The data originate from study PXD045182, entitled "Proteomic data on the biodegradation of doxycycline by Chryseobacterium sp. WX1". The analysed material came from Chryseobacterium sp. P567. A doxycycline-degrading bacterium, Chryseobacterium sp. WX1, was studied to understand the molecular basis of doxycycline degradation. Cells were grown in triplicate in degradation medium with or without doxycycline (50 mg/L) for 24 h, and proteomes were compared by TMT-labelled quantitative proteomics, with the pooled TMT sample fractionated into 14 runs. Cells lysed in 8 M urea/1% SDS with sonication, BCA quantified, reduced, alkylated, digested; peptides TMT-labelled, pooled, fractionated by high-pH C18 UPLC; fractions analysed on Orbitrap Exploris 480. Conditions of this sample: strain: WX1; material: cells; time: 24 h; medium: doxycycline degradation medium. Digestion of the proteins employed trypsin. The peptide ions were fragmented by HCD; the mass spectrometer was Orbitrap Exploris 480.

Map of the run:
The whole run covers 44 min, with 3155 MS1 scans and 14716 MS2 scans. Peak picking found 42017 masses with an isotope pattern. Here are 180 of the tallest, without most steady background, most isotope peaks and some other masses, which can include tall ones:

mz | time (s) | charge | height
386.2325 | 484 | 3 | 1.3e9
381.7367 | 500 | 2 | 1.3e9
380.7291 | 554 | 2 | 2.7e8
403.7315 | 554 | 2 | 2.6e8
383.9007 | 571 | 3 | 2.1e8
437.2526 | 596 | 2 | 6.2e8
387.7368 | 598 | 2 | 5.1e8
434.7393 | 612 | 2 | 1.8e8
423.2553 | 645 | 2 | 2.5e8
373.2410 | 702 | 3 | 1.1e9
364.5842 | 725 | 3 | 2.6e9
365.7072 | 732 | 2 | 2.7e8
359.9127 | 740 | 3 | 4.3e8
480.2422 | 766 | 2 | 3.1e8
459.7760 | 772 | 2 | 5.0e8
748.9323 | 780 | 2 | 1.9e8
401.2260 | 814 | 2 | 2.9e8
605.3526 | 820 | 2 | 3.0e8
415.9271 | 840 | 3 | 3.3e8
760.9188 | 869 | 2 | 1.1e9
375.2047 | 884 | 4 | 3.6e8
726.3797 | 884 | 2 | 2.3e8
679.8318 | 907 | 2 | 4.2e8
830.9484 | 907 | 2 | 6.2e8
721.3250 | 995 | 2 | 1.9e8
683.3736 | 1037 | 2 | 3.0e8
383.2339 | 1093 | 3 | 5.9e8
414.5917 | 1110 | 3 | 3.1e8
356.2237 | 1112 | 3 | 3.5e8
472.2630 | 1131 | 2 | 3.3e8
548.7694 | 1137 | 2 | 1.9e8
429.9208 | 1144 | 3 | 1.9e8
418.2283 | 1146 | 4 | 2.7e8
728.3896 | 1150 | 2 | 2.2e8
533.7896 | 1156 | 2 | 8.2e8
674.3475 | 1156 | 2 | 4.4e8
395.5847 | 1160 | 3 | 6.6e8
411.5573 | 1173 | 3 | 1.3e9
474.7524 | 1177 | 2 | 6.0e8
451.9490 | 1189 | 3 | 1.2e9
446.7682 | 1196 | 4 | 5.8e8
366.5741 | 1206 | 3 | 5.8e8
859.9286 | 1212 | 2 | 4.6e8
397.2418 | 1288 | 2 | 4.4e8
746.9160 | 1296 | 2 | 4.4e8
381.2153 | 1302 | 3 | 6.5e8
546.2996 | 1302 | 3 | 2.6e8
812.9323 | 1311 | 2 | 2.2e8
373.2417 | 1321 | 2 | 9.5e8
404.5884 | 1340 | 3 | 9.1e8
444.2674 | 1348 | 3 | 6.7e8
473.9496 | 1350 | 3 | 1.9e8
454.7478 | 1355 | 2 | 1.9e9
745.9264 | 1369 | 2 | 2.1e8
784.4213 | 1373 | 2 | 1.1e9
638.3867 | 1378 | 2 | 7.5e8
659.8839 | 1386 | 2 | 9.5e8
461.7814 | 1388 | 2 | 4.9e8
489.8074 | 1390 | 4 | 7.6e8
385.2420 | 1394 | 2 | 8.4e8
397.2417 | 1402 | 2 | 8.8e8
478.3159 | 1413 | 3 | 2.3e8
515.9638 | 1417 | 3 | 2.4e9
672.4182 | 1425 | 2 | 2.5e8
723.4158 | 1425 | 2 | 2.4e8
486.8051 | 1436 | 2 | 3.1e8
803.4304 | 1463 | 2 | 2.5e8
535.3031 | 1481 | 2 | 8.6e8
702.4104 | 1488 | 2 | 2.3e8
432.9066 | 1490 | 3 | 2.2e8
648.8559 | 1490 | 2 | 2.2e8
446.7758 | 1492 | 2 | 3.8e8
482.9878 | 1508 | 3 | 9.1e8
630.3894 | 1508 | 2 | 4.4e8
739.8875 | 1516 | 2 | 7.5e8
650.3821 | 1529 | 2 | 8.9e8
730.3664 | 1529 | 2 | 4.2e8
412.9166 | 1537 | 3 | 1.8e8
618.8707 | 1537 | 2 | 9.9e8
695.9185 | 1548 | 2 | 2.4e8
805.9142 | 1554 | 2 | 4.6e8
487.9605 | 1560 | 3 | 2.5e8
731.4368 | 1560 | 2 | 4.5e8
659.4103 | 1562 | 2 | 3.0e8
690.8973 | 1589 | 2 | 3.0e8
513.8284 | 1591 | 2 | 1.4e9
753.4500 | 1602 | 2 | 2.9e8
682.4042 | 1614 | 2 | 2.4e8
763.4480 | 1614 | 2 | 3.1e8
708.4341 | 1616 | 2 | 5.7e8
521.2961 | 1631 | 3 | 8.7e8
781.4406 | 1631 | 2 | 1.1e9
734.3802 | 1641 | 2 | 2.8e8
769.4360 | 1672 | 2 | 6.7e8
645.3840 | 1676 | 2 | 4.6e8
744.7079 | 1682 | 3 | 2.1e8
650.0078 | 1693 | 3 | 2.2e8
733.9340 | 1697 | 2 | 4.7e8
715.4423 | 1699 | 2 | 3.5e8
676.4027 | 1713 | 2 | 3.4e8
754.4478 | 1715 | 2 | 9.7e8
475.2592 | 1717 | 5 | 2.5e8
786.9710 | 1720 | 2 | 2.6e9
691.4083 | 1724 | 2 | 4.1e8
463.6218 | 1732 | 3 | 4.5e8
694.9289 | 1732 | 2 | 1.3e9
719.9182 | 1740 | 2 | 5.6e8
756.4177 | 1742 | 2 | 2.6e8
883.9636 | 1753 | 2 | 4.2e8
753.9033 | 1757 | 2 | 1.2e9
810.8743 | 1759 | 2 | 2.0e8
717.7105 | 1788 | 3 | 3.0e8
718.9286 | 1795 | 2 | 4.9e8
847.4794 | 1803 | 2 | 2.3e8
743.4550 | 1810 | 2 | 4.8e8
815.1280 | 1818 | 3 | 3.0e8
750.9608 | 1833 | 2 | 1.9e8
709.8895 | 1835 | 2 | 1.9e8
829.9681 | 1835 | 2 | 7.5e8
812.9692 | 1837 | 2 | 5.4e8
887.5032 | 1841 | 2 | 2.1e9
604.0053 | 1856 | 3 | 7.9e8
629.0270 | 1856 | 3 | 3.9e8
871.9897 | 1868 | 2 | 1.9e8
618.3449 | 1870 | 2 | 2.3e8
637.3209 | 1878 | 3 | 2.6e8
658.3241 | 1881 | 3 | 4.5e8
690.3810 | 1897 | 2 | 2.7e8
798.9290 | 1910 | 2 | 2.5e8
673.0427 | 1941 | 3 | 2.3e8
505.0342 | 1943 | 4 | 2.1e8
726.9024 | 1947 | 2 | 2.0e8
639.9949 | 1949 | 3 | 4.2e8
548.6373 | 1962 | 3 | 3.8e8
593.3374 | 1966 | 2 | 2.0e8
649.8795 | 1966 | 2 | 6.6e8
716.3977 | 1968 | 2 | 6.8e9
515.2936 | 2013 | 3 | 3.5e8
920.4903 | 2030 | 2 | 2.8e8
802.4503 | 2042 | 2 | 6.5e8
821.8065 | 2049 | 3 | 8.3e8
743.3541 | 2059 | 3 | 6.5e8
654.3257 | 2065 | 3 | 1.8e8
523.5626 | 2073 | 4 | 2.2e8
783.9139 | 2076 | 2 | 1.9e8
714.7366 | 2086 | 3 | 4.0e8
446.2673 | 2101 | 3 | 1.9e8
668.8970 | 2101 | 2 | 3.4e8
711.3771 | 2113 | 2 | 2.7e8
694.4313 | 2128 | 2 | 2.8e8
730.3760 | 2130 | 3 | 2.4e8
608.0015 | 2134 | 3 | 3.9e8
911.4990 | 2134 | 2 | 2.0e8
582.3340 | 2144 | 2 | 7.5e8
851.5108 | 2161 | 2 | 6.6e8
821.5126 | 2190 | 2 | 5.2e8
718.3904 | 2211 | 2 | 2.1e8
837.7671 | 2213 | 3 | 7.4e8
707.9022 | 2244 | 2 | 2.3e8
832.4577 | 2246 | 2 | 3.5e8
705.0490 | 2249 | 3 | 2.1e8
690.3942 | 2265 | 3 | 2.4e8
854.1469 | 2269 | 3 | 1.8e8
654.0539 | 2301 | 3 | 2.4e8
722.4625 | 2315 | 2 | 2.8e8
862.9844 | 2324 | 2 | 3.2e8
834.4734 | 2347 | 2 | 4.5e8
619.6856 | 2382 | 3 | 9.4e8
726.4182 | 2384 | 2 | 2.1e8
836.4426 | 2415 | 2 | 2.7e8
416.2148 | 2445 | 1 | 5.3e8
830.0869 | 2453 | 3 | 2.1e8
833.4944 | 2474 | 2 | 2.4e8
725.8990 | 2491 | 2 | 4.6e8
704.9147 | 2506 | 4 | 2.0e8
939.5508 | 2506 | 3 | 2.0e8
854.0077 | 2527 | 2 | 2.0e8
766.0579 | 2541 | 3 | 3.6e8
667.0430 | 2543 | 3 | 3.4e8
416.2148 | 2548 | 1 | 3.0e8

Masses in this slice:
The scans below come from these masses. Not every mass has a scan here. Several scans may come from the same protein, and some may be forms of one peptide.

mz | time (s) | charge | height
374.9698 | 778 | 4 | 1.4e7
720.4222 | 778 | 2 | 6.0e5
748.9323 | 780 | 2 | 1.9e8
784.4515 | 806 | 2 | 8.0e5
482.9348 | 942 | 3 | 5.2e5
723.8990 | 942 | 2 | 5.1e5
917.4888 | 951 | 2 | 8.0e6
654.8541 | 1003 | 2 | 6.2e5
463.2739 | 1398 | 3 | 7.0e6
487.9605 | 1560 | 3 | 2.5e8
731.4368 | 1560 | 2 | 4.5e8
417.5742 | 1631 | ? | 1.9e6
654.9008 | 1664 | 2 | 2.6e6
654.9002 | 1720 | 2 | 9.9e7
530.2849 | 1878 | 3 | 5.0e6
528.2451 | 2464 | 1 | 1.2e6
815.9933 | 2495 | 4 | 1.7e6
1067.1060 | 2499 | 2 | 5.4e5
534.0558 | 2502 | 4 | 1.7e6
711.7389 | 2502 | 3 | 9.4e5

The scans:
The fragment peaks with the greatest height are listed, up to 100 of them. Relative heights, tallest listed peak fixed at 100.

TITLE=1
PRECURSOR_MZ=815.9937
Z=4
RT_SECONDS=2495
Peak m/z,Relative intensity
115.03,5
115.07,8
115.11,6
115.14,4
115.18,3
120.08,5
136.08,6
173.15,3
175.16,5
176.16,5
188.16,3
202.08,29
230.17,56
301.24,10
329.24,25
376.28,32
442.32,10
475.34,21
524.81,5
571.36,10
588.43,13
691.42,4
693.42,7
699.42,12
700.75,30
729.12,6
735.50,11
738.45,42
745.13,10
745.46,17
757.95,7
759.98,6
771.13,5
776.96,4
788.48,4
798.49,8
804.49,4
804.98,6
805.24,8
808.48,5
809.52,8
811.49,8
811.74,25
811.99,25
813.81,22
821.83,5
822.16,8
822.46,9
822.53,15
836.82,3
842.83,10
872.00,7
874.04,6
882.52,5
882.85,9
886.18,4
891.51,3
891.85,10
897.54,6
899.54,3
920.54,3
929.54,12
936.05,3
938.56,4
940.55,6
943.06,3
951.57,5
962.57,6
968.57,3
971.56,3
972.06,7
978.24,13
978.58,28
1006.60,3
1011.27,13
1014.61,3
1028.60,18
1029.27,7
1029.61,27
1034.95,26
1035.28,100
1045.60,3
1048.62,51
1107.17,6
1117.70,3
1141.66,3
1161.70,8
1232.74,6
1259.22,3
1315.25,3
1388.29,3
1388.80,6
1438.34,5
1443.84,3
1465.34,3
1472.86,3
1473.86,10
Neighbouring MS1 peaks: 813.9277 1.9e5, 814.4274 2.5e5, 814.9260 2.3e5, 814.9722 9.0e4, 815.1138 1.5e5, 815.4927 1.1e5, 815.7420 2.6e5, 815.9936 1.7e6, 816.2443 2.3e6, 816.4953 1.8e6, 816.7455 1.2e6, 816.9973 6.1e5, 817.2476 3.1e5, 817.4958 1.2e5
Proposed peptide: [+229.1629]-VLEQVTEK[+229.1629]EEVK[+229.1629]LPESFLVK[+229.1629], 0.99
Peak labels: imm F (120.08), intact tag (230.17), a1 (301.24), b1 (329.24), y1 (376.28), b2 (442.32), y2 (475.34), y7²⁺ (524.81), b3 (571.36), y3 (588.43), b8²⁺ (693.42), b4 (699.42), b12³⁺ (700.75), y4 (735.50), b13³⁺ (738.45), y13³⁺ (745.13), y13³⁺ 13C (745.46), b9²⁺ (757.95), y9²⁺ (759.98), b5 (798.49), y10²⁺ (809.52), prec-H2O⁴⁺ (811.49), prec-NH3⁴⁺ (811.74), prec-NH3⁴⁺ 13C (811.99), b15³⁺ (813.81), y15³⁺ (821.83), y15³⁺ 13C (822.16), b10²⁺ (822.46), y5 (822.53), b16³⁺ (842.83), b11²⁺ (872.00), y11²⁺ (874.04), b6-NH3 (882.52), b17³⁺ (891.85), y17³⁺ (897.54), b6 (899.54), b18³⁺ (929.54), y12²⁺ (938.56), y18³⁺ (940.55), y6 (951.57), b19³⁺ (962.57), y19³⁺ (978.24), y19³⁺ 13C (978.58), y7 (1048.62), b13²⁺ (1107.17), y8 (1161.70)

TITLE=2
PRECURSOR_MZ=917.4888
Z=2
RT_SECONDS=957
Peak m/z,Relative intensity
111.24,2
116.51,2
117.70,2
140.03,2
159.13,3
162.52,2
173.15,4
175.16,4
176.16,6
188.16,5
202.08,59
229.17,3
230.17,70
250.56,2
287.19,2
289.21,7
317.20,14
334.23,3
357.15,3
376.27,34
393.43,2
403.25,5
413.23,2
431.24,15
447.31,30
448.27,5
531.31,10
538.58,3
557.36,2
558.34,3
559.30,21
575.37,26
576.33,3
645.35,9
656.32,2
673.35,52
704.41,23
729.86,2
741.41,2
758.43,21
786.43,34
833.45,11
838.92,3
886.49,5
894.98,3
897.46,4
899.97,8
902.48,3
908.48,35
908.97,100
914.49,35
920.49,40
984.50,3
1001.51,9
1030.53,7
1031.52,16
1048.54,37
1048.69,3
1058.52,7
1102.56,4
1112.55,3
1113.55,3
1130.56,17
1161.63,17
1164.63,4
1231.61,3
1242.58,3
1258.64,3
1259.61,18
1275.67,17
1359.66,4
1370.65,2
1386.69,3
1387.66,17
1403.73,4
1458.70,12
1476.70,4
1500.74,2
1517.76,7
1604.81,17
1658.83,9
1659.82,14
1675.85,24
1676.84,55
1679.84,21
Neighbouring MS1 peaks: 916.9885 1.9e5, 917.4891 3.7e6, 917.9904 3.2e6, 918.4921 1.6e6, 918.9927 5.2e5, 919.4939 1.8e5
Proposed peptide: [+229.1629]-SNQNIQSEEQAK[+229.1629], 0.99
Peak labels: intact tag (230.17), a1 (289.21), b1 (317.20), internal NQN (357.15), y1 (376.27), a2 (403.25), b2-H2O (413.23), b2 (431.24), y2 (447.31), a3 (531.31), y3-H2O (557.36), y3-NH3 (558.34), b3 (559.30), y3 (575.37), a4 (645.35), b4-NH3 (656.32), b4 (673.35), y4 (704.41), a5 (758.43), b5 (786.43), y5 (833.45), a6 (886.49), b6-NH3 (897.46), y6-H2O (902.48), prec-H2O²⁺ (908.48), prec-NH3²⁺ (908.97), b6 (914.49), y6 (920.49), b7-NH3 (984.50), b7 (1001.51), y7-H2O (1030.53), y7-NH3 (1031.52), y7 (1048.54), a8 (1102.56), b8-H2O (1112.55), b8-H2O 13C (1113.55), b8 (1130.56), y8 (1161.63), a9 (1231.61), b9-NH3 (1242.58), y9-NH3 (1258.64), b9 (1259.61), y9 (1275.67), a10 (1359.66), y10-NH3 (1386.69), b10 (1387.66), y10 (1403.73), b11 (1458.70), y11-NH3 (1500.74), y11 (1517.76)

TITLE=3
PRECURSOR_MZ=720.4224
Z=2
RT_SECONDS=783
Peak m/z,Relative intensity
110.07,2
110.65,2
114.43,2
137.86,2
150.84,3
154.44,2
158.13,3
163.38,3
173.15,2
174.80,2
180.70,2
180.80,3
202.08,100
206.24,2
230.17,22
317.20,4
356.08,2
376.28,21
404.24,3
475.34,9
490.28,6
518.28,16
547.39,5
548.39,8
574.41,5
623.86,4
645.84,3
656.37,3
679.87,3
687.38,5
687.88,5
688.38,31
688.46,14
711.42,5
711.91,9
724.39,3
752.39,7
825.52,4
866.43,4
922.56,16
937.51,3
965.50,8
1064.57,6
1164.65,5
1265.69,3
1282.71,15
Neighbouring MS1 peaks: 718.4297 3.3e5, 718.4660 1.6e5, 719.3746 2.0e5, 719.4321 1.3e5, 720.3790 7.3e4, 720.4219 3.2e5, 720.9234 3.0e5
Proposed peptide: [+229.1629]-SSNPHNVVK[+229.1629], 0.99
Peak labels: imm H (110.07), intact tag (230.17), b1 (317.20), y1 (376.28), b2 (404.24), y2 (475.34), a3 (490.28), b3 (518.28), y3 (574.41), y4 (688.46), prec-H2O²⁺ (711.42), prec-NH3²⁺ (711.91), a5 (724.39), b5 (752.39), y5 (825.52), b6 (866.43), y6 (922.56), a7 (937.51), b7 (965.50), b8 (1064.57)

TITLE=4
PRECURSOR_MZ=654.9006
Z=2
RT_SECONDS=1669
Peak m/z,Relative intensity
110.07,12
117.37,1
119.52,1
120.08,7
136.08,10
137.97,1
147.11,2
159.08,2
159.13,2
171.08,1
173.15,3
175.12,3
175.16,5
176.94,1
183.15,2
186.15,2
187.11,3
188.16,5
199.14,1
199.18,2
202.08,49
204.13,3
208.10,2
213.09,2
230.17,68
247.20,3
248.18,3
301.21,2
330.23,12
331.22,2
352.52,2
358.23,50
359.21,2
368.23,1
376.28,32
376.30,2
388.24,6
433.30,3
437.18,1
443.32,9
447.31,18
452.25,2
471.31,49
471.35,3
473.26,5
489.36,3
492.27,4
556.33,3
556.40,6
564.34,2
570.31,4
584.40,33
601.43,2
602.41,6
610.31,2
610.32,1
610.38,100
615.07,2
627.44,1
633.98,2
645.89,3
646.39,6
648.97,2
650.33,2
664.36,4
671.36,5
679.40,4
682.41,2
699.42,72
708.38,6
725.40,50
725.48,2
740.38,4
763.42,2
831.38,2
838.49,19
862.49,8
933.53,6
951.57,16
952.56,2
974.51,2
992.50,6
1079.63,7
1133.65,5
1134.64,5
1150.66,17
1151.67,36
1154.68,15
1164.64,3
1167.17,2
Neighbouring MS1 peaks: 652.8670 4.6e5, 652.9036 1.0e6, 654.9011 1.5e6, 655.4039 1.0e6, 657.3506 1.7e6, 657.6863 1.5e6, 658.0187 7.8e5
Proposed peptide: [+229.1629]-QLIN[+0.9840]YAK[+229.1629], 0.99
Peak labels: imm Y (136.08), intact tag (230.17), a1 (330.23), b1 (358.23), y1 (376.28), a2 (443.32), y2 (447.31), b2 (471.31), a3 (556.40), b3 (584.40), y3 (610.38), prec-H2O²⁺ (645.89), prec-NH3²⁺ (646.39), b4 (699.42), y4-NH3 (708.38), y4 (725.40), y5 (838.49), b5 (862.49), b6 (933.53), y6 (951.57)

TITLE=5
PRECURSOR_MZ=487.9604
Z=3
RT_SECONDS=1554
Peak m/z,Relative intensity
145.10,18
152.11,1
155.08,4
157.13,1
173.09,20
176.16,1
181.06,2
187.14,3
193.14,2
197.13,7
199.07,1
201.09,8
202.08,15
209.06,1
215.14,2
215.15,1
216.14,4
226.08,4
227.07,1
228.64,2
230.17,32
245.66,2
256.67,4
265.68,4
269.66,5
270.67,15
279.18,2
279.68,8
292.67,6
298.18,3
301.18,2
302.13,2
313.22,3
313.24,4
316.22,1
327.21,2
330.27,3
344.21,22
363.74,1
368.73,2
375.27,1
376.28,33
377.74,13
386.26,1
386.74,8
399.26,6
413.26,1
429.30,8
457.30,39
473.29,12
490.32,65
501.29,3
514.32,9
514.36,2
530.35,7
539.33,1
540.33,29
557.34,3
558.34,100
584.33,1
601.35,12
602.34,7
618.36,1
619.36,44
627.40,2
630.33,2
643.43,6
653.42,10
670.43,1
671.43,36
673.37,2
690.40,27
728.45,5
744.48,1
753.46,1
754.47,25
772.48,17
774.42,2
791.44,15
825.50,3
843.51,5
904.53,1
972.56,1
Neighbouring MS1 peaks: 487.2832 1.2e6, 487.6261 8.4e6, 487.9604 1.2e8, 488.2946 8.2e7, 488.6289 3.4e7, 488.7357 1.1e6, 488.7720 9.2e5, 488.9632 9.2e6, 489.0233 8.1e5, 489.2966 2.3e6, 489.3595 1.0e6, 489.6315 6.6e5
Proposed peptide: [+229.1629]-NLTITAENK[+229.1629], 0.99
Peak labels: internal TA-CO (145.10), internal TA-H2O (155.08), internal TA (173.09), internal LT-CO (187.14), internal LT-H2O (197.13), internal AE (201.09), internal LT (215.14), intact tag (230.17), y2²⁺ (245.66), y3-H2O²⁺ (301.18), internal TAE (302.13), a1 (316.22), b1 (344.21), y1 (376.28), a2 (429.30), b2 (457.30), y2-NH3 (473.29), y2 (490.32), a3 (530.35), b3-H2O (540.33), b3 (558.34), y3-H2O (601.35), y3-NH3 (602.34), y3 (619.36), a4 (643.43), b4-H2O (653.42), b4 (671.43), y4-NH3 (673.37), y4 (690.40), a5 (744.48), b5-H2O (754.47), b5 (772.48), y5-NH3 (774.42), y5 (791.44), b6-H2O (825.50), b6 (843.51), y6 (904.53), b7 (972.56)

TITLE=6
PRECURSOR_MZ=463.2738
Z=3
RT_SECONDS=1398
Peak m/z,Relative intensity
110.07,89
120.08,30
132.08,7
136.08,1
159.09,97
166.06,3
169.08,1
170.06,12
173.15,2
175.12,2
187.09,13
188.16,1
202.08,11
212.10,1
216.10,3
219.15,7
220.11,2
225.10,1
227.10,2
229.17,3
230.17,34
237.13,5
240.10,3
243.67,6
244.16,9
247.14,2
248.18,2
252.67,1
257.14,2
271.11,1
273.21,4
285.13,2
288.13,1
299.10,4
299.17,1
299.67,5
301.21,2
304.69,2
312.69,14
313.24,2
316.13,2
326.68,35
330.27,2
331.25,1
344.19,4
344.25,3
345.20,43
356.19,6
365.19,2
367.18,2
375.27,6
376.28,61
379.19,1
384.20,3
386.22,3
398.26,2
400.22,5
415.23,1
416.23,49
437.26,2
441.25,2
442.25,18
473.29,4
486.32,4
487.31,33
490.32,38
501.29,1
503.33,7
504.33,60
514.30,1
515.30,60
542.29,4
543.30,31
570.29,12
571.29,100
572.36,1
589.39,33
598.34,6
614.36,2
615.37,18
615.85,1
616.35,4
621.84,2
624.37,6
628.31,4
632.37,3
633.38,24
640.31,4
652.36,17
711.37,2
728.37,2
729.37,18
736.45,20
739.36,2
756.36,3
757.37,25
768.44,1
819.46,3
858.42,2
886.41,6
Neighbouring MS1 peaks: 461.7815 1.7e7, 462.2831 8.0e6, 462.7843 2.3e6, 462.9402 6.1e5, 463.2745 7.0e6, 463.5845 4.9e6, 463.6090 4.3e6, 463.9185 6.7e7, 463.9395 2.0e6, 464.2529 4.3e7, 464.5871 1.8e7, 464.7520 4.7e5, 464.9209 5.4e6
Proposed peptide: [+229.1629]-ADVHFVNK[+229.1629], 0.99
Peak labels: imm H (110.07), imm F (120.08), internal FV-CO (219.15), intact tag (230.17), internal VH (237.13), internal FV (247.14), internal HF-CO (257.14), a1 (273.21), internal HF (285.13), b1 (301.21), b4²⁺ (326.68), y1 (376.28), internal VHF (384.20), b5²⁺ (400.22), b2 (416.23), y5²⁺ (437.26), y2-NH3 (473.29), a3 (487.31), y2 (490.32), b3 (515.30), y3-NH3 (572.36), y3 (589.39), a4 (624.37), b4 (652.36), y4 (736.45)

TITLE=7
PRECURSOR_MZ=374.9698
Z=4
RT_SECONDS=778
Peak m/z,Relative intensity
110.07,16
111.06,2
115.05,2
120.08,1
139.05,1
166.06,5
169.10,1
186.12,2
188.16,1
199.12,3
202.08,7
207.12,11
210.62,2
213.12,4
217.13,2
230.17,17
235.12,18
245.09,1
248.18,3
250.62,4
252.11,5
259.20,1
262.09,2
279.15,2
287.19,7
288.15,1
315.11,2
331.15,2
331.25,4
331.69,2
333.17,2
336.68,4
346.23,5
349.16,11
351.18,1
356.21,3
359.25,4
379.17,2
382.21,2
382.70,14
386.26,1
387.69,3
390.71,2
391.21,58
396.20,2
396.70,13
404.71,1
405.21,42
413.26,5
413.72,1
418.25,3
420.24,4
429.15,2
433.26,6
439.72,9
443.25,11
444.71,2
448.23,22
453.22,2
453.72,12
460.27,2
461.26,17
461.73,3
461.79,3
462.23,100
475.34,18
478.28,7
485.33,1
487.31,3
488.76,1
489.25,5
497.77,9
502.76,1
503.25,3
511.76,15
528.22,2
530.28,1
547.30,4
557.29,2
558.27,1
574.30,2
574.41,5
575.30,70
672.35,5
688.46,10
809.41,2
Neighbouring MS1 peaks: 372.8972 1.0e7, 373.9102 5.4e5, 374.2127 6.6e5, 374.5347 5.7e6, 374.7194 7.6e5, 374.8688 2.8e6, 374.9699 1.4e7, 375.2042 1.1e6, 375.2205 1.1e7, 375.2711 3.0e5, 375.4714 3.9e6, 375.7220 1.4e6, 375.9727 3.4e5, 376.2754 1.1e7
Relative to scan 3, the neutral mass is about 57.02 Da heavier. The two peak together, so the shorter may have broken off the longer in the ion source. The peaks in common include that scan's y2, y3 and y4. Moved by the same mass: that scan's b2 to 461.26 (b3 here), b3 to 575.30 (b4 here), b5 to 809.41 (b6 here).
Proposed peptide: [+229.1629]-GSSNPHNVVK[+229.1629], 0.99
Peak labels: imm H (110.07), internal PH-CO (207.12), intact tag (230.17), internal PH (235.12), internal HN (252.11), a1 (259.20), b1 (287.19), a2 (346.23), internal NPH (349.16), internal HNV (351.18), b2-H2O (356.21), y1-NH3 (359.25), b6-H2O²⁺ (396.20), b6-NH3²⁺ (396.70), b6²⁺ (405.21), y5²⁺ (413.26), a3 (433.26), b3-H2O (443.25), internal PHNV (448.23), b7-H2O²⁺ (453.22), b7-NH3²⁺ (453.72), b3 (461.26), y6²⁺ (461.79), b7²⁺ (462.23), y2 (475.34), b8-H2O²⁺ (502.76), b8-NH3²⁺ (503.25), b8²⁺ (511.76), a4 (547.30), b4-H2O (557.29), b4-NH3 (558.27), y3 (574.41), b4 (575.30), b5 (672.35), y4 (688.46), b6 (809.41)

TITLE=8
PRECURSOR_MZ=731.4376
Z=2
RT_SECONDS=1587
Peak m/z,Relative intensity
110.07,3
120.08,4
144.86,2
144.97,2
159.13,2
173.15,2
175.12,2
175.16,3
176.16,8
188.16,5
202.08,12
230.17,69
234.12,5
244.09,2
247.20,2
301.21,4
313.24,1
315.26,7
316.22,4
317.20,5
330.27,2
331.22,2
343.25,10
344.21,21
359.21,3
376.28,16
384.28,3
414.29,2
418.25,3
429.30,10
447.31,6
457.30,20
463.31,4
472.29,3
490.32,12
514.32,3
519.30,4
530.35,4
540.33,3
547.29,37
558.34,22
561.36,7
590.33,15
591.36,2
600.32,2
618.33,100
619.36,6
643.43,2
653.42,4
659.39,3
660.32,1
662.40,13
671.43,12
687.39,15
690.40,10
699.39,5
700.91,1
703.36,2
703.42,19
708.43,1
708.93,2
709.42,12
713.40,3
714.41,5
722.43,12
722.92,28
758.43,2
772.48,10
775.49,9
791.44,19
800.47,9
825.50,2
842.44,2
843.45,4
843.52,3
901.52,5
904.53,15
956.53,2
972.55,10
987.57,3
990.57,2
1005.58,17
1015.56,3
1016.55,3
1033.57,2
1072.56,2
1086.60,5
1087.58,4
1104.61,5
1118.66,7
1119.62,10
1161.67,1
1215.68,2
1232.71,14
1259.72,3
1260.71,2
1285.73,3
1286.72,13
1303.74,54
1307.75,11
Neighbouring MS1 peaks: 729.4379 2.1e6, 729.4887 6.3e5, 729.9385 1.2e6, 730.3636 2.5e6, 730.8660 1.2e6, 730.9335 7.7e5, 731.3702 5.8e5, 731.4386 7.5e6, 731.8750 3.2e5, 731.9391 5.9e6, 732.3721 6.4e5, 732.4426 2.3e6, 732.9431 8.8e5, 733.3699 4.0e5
The same neutral mass as scan 5, in a different charge state. Recurring here: that scan's b6, b7, y1, y2, y3, y4, y5 and y6.
Proposed peptide: [+229.1629]-NLTITAENK[+229.1629], 0.99
Peak labels: intact tag (230.17), a1 (316.22), b1 (344.21), y1 (376.28), a2 (429.30), b2 (457.30), y2 (490.32), a3 (530.35), b3-H2O (540.33), b3 (558.34), y3 (619.36), a4 (643.43), b4-H2O (653.42), b4 (671.43), y4 (690.40), prec-H2O²⁺ (722.43), prec-NH3²⁺ (722.92), b5 (772.48), y5 (791.44), b6-H2O (825.50), b6 (843.52), y6 (904.53), b7 (972.55), y7-H2O (987.57), y7 (1005.58), b8 (1086.60), y8 (1118.66)

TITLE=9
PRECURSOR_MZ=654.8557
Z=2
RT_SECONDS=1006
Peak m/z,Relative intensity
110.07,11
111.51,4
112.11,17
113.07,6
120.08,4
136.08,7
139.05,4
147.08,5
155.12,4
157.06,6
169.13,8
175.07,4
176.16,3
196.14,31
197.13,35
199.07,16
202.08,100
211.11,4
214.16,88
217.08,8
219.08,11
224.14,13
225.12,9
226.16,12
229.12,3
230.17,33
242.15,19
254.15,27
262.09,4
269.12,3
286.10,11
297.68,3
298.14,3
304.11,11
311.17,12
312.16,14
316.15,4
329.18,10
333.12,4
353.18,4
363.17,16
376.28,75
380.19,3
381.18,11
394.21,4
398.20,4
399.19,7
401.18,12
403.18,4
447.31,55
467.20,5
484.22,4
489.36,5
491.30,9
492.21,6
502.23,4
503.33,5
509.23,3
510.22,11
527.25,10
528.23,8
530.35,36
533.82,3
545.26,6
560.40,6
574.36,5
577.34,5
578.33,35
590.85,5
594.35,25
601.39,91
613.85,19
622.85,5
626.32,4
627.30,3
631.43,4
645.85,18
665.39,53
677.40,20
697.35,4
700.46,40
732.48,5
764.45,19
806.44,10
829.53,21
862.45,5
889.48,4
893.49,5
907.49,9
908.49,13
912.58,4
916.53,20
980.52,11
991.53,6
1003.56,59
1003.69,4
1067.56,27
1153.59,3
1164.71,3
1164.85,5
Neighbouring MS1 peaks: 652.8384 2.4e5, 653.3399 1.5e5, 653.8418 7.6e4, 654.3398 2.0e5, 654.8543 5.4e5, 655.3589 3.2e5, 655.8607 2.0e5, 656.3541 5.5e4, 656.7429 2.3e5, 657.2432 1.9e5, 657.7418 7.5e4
Proposed peptide: QISSEVAM[+15.9949]AK[+229.1629], 0.99
Peak labels: a2 (214.16), b2-H2O (224.14), b2-NH3 (225.12), intact tag (230.17), b2 (242.15), internal SSE-H2O (286.10), internal SEV-H2O (298.14), internal SSE (304.11), b3-H2O (311.17), b3-NH3 (312.16), internal SEV (316.15), b3 (329.18), y1 (376.28), b4-H2O (398.20), b4-NH3 (399.19), internal SSEV (403.18), y2 (447.31), b5-H2O (527.25), b5-NH3 (528.23), y3-CH4SO (530.35), b5 (545.26), y3 (594.35), y4-CH4SO (601.39), b6-H2O (626.32), b6-NH3 (627.30), prec-H2O²⁺ (645.85), y4 (665.39), b7-H2O (697.35), y5-CH4SO (700.46), y5 (764.45), y6 (893.49), y7-CH4SO (916.53), y7 (980.52), y8-CH4SO (1003.56), y8 (1067.56)

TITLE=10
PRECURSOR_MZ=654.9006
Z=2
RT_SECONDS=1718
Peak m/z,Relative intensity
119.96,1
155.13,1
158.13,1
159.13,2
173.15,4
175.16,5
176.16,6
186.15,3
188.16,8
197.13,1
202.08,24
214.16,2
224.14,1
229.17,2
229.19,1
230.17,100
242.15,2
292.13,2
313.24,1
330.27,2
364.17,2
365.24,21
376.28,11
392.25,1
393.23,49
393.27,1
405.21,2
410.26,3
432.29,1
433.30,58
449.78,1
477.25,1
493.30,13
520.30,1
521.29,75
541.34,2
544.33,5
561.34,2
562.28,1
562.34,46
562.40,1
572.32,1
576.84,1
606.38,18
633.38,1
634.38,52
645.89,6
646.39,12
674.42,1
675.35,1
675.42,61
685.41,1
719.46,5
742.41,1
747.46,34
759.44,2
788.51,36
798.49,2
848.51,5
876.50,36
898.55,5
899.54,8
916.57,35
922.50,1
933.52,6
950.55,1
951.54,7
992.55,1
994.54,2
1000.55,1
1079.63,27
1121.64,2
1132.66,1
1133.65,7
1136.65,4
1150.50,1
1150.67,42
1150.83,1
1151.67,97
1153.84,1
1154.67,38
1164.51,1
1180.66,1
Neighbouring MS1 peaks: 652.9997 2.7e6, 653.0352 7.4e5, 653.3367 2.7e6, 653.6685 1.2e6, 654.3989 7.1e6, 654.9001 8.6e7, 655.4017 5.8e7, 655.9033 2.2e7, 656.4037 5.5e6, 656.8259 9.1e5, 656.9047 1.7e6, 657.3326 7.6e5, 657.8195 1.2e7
Proposed peptide: [+229.1629]-YQIIEGK[+229.1629], 0.98
Peak labels: internal QI-CO (214.16), intact tag (230.17), internal QI (242.15), a1 (365.24), y1 (376.28), b1 (393.23), y2 (433.30), y6-H2O²⁺ (449.78), a2 (493.30), b2 (521.29), y3-H2O (544.33), y3 (562.34), a3 (606.38), b3 (634.38), prec-H2O²⁺ (645.89), prec-NH3²⁺ (646.39), y4 (675.42), a4 (719.46), b4 (747.46), y5 (788.51), a5 (848.51), b5 (876.50), y6-H2O (898.55), y6-NH3 (899.54), y6 (916.57), b6 (933.52)

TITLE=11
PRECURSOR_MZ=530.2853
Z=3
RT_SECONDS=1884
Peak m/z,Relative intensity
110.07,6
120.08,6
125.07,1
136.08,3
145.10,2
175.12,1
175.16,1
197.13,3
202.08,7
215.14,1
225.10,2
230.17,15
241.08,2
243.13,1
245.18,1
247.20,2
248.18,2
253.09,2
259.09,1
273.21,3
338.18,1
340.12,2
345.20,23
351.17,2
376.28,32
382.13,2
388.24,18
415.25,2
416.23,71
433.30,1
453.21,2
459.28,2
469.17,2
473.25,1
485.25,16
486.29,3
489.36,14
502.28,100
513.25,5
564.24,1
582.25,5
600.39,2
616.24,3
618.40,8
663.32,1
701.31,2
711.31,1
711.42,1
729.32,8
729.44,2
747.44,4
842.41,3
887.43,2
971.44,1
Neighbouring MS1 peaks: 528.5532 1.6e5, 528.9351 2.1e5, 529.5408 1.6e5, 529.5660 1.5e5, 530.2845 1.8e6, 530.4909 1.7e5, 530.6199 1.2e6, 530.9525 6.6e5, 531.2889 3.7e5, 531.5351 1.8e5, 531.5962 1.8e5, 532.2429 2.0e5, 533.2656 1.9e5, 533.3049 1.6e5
Proposed peptide: ISHDEFLEELK[+229.1629], 0.99
Peak labels: imm H (110.07), imm F (120.08), intact tag (230.17), y2²⁺ (245.18), b3 (338.18), internal SHD (340.12), y1 (376.28), internal HDE (382.13), b4 (453.21), internal SHDE (469.17), y2 (489.36), b5-H2O (564.24), b5 (582.25), y3-H2O (600.39), y3 (618.40), b6-H2O (711.31), b6 (729.32), y4-H2O (729.44), y4 (747.44), b7 (842.41), b8 (971.44)

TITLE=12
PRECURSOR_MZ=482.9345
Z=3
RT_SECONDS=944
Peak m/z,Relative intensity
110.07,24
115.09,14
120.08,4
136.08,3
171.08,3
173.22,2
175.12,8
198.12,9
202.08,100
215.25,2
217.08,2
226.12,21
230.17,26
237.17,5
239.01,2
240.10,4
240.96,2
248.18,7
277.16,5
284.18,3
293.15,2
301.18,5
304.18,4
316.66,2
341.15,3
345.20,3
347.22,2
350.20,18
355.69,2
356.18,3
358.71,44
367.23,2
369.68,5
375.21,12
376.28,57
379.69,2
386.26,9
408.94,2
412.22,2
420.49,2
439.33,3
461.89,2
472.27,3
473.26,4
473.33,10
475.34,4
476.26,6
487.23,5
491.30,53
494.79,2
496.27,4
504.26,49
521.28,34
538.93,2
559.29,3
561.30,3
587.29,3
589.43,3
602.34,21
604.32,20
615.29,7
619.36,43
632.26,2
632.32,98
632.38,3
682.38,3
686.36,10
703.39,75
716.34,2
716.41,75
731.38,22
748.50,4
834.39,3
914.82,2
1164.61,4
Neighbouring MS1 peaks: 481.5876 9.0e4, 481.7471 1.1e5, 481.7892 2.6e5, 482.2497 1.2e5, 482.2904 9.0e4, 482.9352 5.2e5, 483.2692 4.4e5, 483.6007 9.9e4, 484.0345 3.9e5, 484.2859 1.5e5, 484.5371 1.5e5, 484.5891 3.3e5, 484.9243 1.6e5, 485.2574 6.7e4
Proposed peptide: RFAEQVPQDK[+229.1629], 0.99
Peak labels: imm F (120.08), internal PQ-CO (198.12), internal PQ (226.12), intact tag (230.17), y3-H2O²⁺ (301.18), b2 (304.18), b5²⁺ (316.66), internal PQD (341.15), a3 (347.22), y4-NH3²⁺ (350.20), y4²⁺ (358.71), b3 (375.21), y1 (376.28), y6²⁺ (472.27), a4 (476.26), b4-NH3 (487.23), y2 (491.30), b4 (504.26), y3-NH3 (602.34), a5 (604.32), b5-NH3 (615.29), y3 (619.36), b5 (632.32), a6 (703.39), y4 (716.41), b6 (731.38)

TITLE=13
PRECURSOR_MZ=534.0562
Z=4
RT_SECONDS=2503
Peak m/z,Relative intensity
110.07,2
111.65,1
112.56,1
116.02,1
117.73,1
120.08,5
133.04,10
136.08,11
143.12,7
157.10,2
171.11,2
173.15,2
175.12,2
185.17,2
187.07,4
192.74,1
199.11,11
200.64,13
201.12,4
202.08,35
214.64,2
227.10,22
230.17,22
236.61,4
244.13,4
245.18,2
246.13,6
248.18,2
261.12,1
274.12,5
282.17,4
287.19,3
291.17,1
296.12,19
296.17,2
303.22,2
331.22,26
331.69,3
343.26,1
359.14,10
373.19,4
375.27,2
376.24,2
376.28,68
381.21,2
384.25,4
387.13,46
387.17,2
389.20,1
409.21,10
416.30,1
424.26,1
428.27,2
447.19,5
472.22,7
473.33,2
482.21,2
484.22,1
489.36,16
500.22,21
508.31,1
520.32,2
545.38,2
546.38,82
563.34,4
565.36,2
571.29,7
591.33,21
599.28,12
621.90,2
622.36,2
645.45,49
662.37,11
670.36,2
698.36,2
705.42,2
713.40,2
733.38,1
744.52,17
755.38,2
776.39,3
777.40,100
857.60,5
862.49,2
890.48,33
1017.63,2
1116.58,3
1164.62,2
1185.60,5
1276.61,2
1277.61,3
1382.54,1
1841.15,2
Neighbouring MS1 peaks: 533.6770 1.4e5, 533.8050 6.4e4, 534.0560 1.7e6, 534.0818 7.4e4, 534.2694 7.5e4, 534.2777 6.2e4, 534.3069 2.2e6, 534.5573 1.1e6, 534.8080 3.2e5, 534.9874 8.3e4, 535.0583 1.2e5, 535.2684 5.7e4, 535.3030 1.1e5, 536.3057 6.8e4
Proposed peptide: [+229.1629]-TPYADIPEC[+57.0215]IVVGIK[+229.1629], 0.99
Peak labels: imm C(cam) (133.04), imm Y (136.08), internal GI-CO (143.12), internal VG (157.10), internal GI (171.11), internal AD (187.07), internal PE-CO (199.11), internal PE (227.10), intact tag (230.17), y2²⁺ (245.18), internal C[+57.0215]I-CO (246.13), internal PY (261.12), internal C[+57.0215]I (274.12), a1 (303.22), b1 (331.22), internal C[+57.0215]IV (373.19), y1 (376.28), internal PEC[+57.0215] (387.13), b2 (428.27), internal PYAD (447.19), y2 (489.36), internal IPEC[+57.0215] (500.22), y3 (546.38), a3 (563.34), b3 (591.33), internal PEC[+57.0215]IV (599.28), y9²⁺ (622.36), y4 (645.45), b4 (662.37), internal PEC[+57.0215]IVV (698.36), y5 (744.52), b5 (777.40), y6 (857.60), a6 (862.49), b6 (890.48), y7 (1017.63), b8 (1116.58), b9 (1276.61)

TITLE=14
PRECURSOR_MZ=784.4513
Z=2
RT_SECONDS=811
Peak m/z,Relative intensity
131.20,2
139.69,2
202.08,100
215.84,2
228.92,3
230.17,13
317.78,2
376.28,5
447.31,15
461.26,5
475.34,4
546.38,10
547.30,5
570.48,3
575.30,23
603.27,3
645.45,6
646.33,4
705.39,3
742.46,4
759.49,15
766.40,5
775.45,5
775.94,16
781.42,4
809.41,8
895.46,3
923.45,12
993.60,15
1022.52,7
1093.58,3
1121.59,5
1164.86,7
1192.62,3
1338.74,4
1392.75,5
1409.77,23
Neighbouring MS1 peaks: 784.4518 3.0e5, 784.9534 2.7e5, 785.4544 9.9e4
Against scan 7, the neutral mass is about 71.04 Da heavier. Shared peaks include that scan's b3, b4 and b6. Moved by the same mass: scan 7's y2 to 546.38 (y3 here), y3 to 645.45 (y4 here), y4 to 759.49 (y5 here).
Proposed peptide: [+229.1629]-GSSNPHNVVK[+229.1629]A, 0.99
Peak labels: intact tag (230.17), y2 (447.31), b3 (461.26), y3 (546.38), a4 (547.30), b4 (575.30), y4 (645.45), y5-NH3 (742.46), y5 (759.49), prec-H2O²⁺ (775.45), prec-NH3²⁺ (775.94), a6 (781.42), b6 (809.41), a7 (895.46), b7 (923.45), y7 (993.60), b8 (1022.52), b9 (1121.59)

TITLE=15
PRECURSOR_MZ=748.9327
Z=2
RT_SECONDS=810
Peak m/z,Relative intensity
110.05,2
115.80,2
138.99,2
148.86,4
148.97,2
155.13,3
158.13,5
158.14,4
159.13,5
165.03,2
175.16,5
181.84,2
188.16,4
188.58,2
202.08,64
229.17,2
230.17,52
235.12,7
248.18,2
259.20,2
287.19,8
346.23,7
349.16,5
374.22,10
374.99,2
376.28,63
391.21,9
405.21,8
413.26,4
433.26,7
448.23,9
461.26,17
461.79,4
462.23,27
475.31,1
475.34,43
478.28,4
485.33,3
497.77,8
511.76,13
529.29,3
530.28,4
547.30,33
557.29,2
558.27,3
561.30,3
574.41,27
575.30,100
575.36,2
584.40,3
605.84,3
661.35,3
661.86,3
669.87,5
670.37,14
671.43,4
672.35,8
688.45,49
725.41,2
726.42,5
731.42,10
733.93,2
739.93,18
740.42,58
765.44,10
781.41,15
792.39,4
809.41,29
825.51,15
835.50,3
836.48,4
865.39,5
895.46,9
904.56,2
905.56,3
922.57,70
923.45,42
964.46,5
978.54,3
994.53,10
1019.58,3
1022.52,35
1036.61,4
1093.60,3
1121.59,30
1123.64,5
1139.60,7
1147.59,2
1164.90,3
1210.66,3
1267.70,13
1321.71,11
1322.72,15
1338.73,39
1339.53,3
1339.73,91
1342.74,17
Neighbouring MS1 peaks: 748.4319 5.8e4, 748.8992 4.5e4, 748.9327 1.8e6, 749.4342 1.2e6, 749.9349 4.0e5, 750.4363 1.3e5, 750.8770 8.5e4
Same neutral mass as scan 7, in a different charge state. Recurring here: scan 7's b6²⁺, b7²⁺, b8²⁺, y2, y3, y4, y5²⁺ and y6²⁺.
Proposed peptide: [+229.1629]-GSSNPHNVVK[+229.1629], 0.99
Peak labels: intact tag (230.17), internal PH (235.12), a1 (259.20), b1 (287.19), a2 (346.23), internal NPH (349.16), b2 (374.22), y1 (376.28), b6²⁺ (405.21), y5²⁺ (413.26), a3 (433.26), internal PHNV (448.23), b3 (461.26), y6²⁺ (461.79), b7²⁺ (462.23), y2 (475.34), b8²⁺ (511.76), a4 (547.30), b4-H2O (557.29), b4-NH3 (558.27), b9²⁺ (561.30), y3 (574.41), b4 (575.30), y9²⁺ (605.84), y4-NH3 (671.43), b5 (672.35), y4 (688.45), prec-H2O²⁺ (739.93), prec-NH3²⁺ (740.42), a6 (781.41), b6-NH3 (792.39), b6 (809.41), y5 (825.51), a7 (895.46), y6 (922.57), b7 (923.45), a8 (994.53), y7-NH3 (1019.58), b8 (1022.52), y7 (1036.61), a9 (1093.60), b9 (1121.59), y8 (1123.64), y9 (1210.66)

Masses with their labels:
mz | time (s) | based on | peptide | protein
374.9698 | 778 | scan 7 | [+229.1629]-GSSNPHNVVK[+229.1629] | rpsE
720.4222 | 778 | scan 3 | [+229.1629]-SSNPHNVVK[+229.1629] | rpsE
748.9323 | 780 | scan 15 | [+229.1629]-GSSNPHNVVK[+229.1629] | rpsE
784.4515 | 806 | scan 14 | [+229.1629]-GSSNPHNVVK[+229.1629]A | rpsE
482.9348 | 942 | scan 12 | RFAEQVPQDK[+229.1629] | Trigger factor (A0A411DK03)
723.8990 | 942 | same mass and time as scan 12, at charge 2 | RFAEQVPQDK[+229.1629] | Trigger factor (A0A411DK03)
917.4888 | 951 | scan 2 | [+229.1629]-SNQNIQSEEQAK[+229.1629] | Trigger factor (A0A411DK03)
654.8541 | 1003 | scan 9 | QISSEVAM[+15.9949]AK[+229.1629] | Trigger factor (A0A411DK03)
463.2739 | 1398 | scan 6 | [+229.1629]-ADVHFVNK[+229.1629] | Trigger factor (A0A411DK03)
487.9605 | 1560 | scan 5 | [+229.1629]-NLTITAENK[+229.1629] | Trigger factor (A0A411DK03)
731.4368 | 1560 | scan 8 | [+229.1629]-NLTITAENK[+229.1629] | Trigger factor (A0A411DK03)
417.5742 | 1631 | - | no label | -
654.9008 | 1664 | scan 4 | [+229.1629]-QLIN[+0.9840]YAK[+229.1629] | Trigger factor (A0A411DK03)
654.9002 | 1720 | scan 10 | [+229.1629]-YQIIEGK[+229.1629] | Trigger factor (A0A411DK03)
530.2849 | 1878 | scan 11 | ISHDEFLEELK[+229.1629] | Trigger factor (A0A411DK03)
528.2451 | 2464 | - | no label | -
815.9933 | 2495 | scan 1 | [+229.1629]-VLEQVTEK[+229.1629]EEVK[+229.1629]LPESFLVK[+229.1629] | Trigger factor (A0A411DK03)
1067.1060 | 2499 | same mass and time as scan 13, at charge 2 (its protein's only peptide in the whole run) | [+229.1629]-TPYADIPEC[+57.0215]IVVGIK[+229.1629] | Alpha/beta hydrolase (A0A411DL30) (rests on one peptide)
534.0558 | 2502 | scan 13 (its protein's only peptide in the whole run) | [+229.1629]-TPYADIPEC[+57.0215]IVVGIK[+229.1629] | Alpha/beta hydrolase (A0A411DL30) (rests on one peptide)
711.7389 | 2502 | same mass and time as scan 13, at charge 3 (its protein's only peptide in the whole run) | [+229.1629]-TPYADIPEC[+57.0215]IVVGIK[+229.1629] | Alpha/beta hydrolase (A0A411DL30) (rests on one peptide)

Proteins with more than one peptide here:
- Scans 1, 2, 4, 5, 6, 8, 9, 10, 11 and 12: 9 peptides of Trigger factor (EU348_05580, A0A411DK03, Chryseobacterium indologenes). These scans cover residues 31-37, 148-157, 186-194, 292-319, 324-335, 347-353, 408-417 and 433-443 of its 444 residues.
- Scans 3, 7, 14 and 15: 3 peptides of Small ribosomal subunit protein uS5 (rpsE, A0A1Z3W7G6, Chryseobacterium indologenes). These scans cover residues 135-145 of its 173 residues.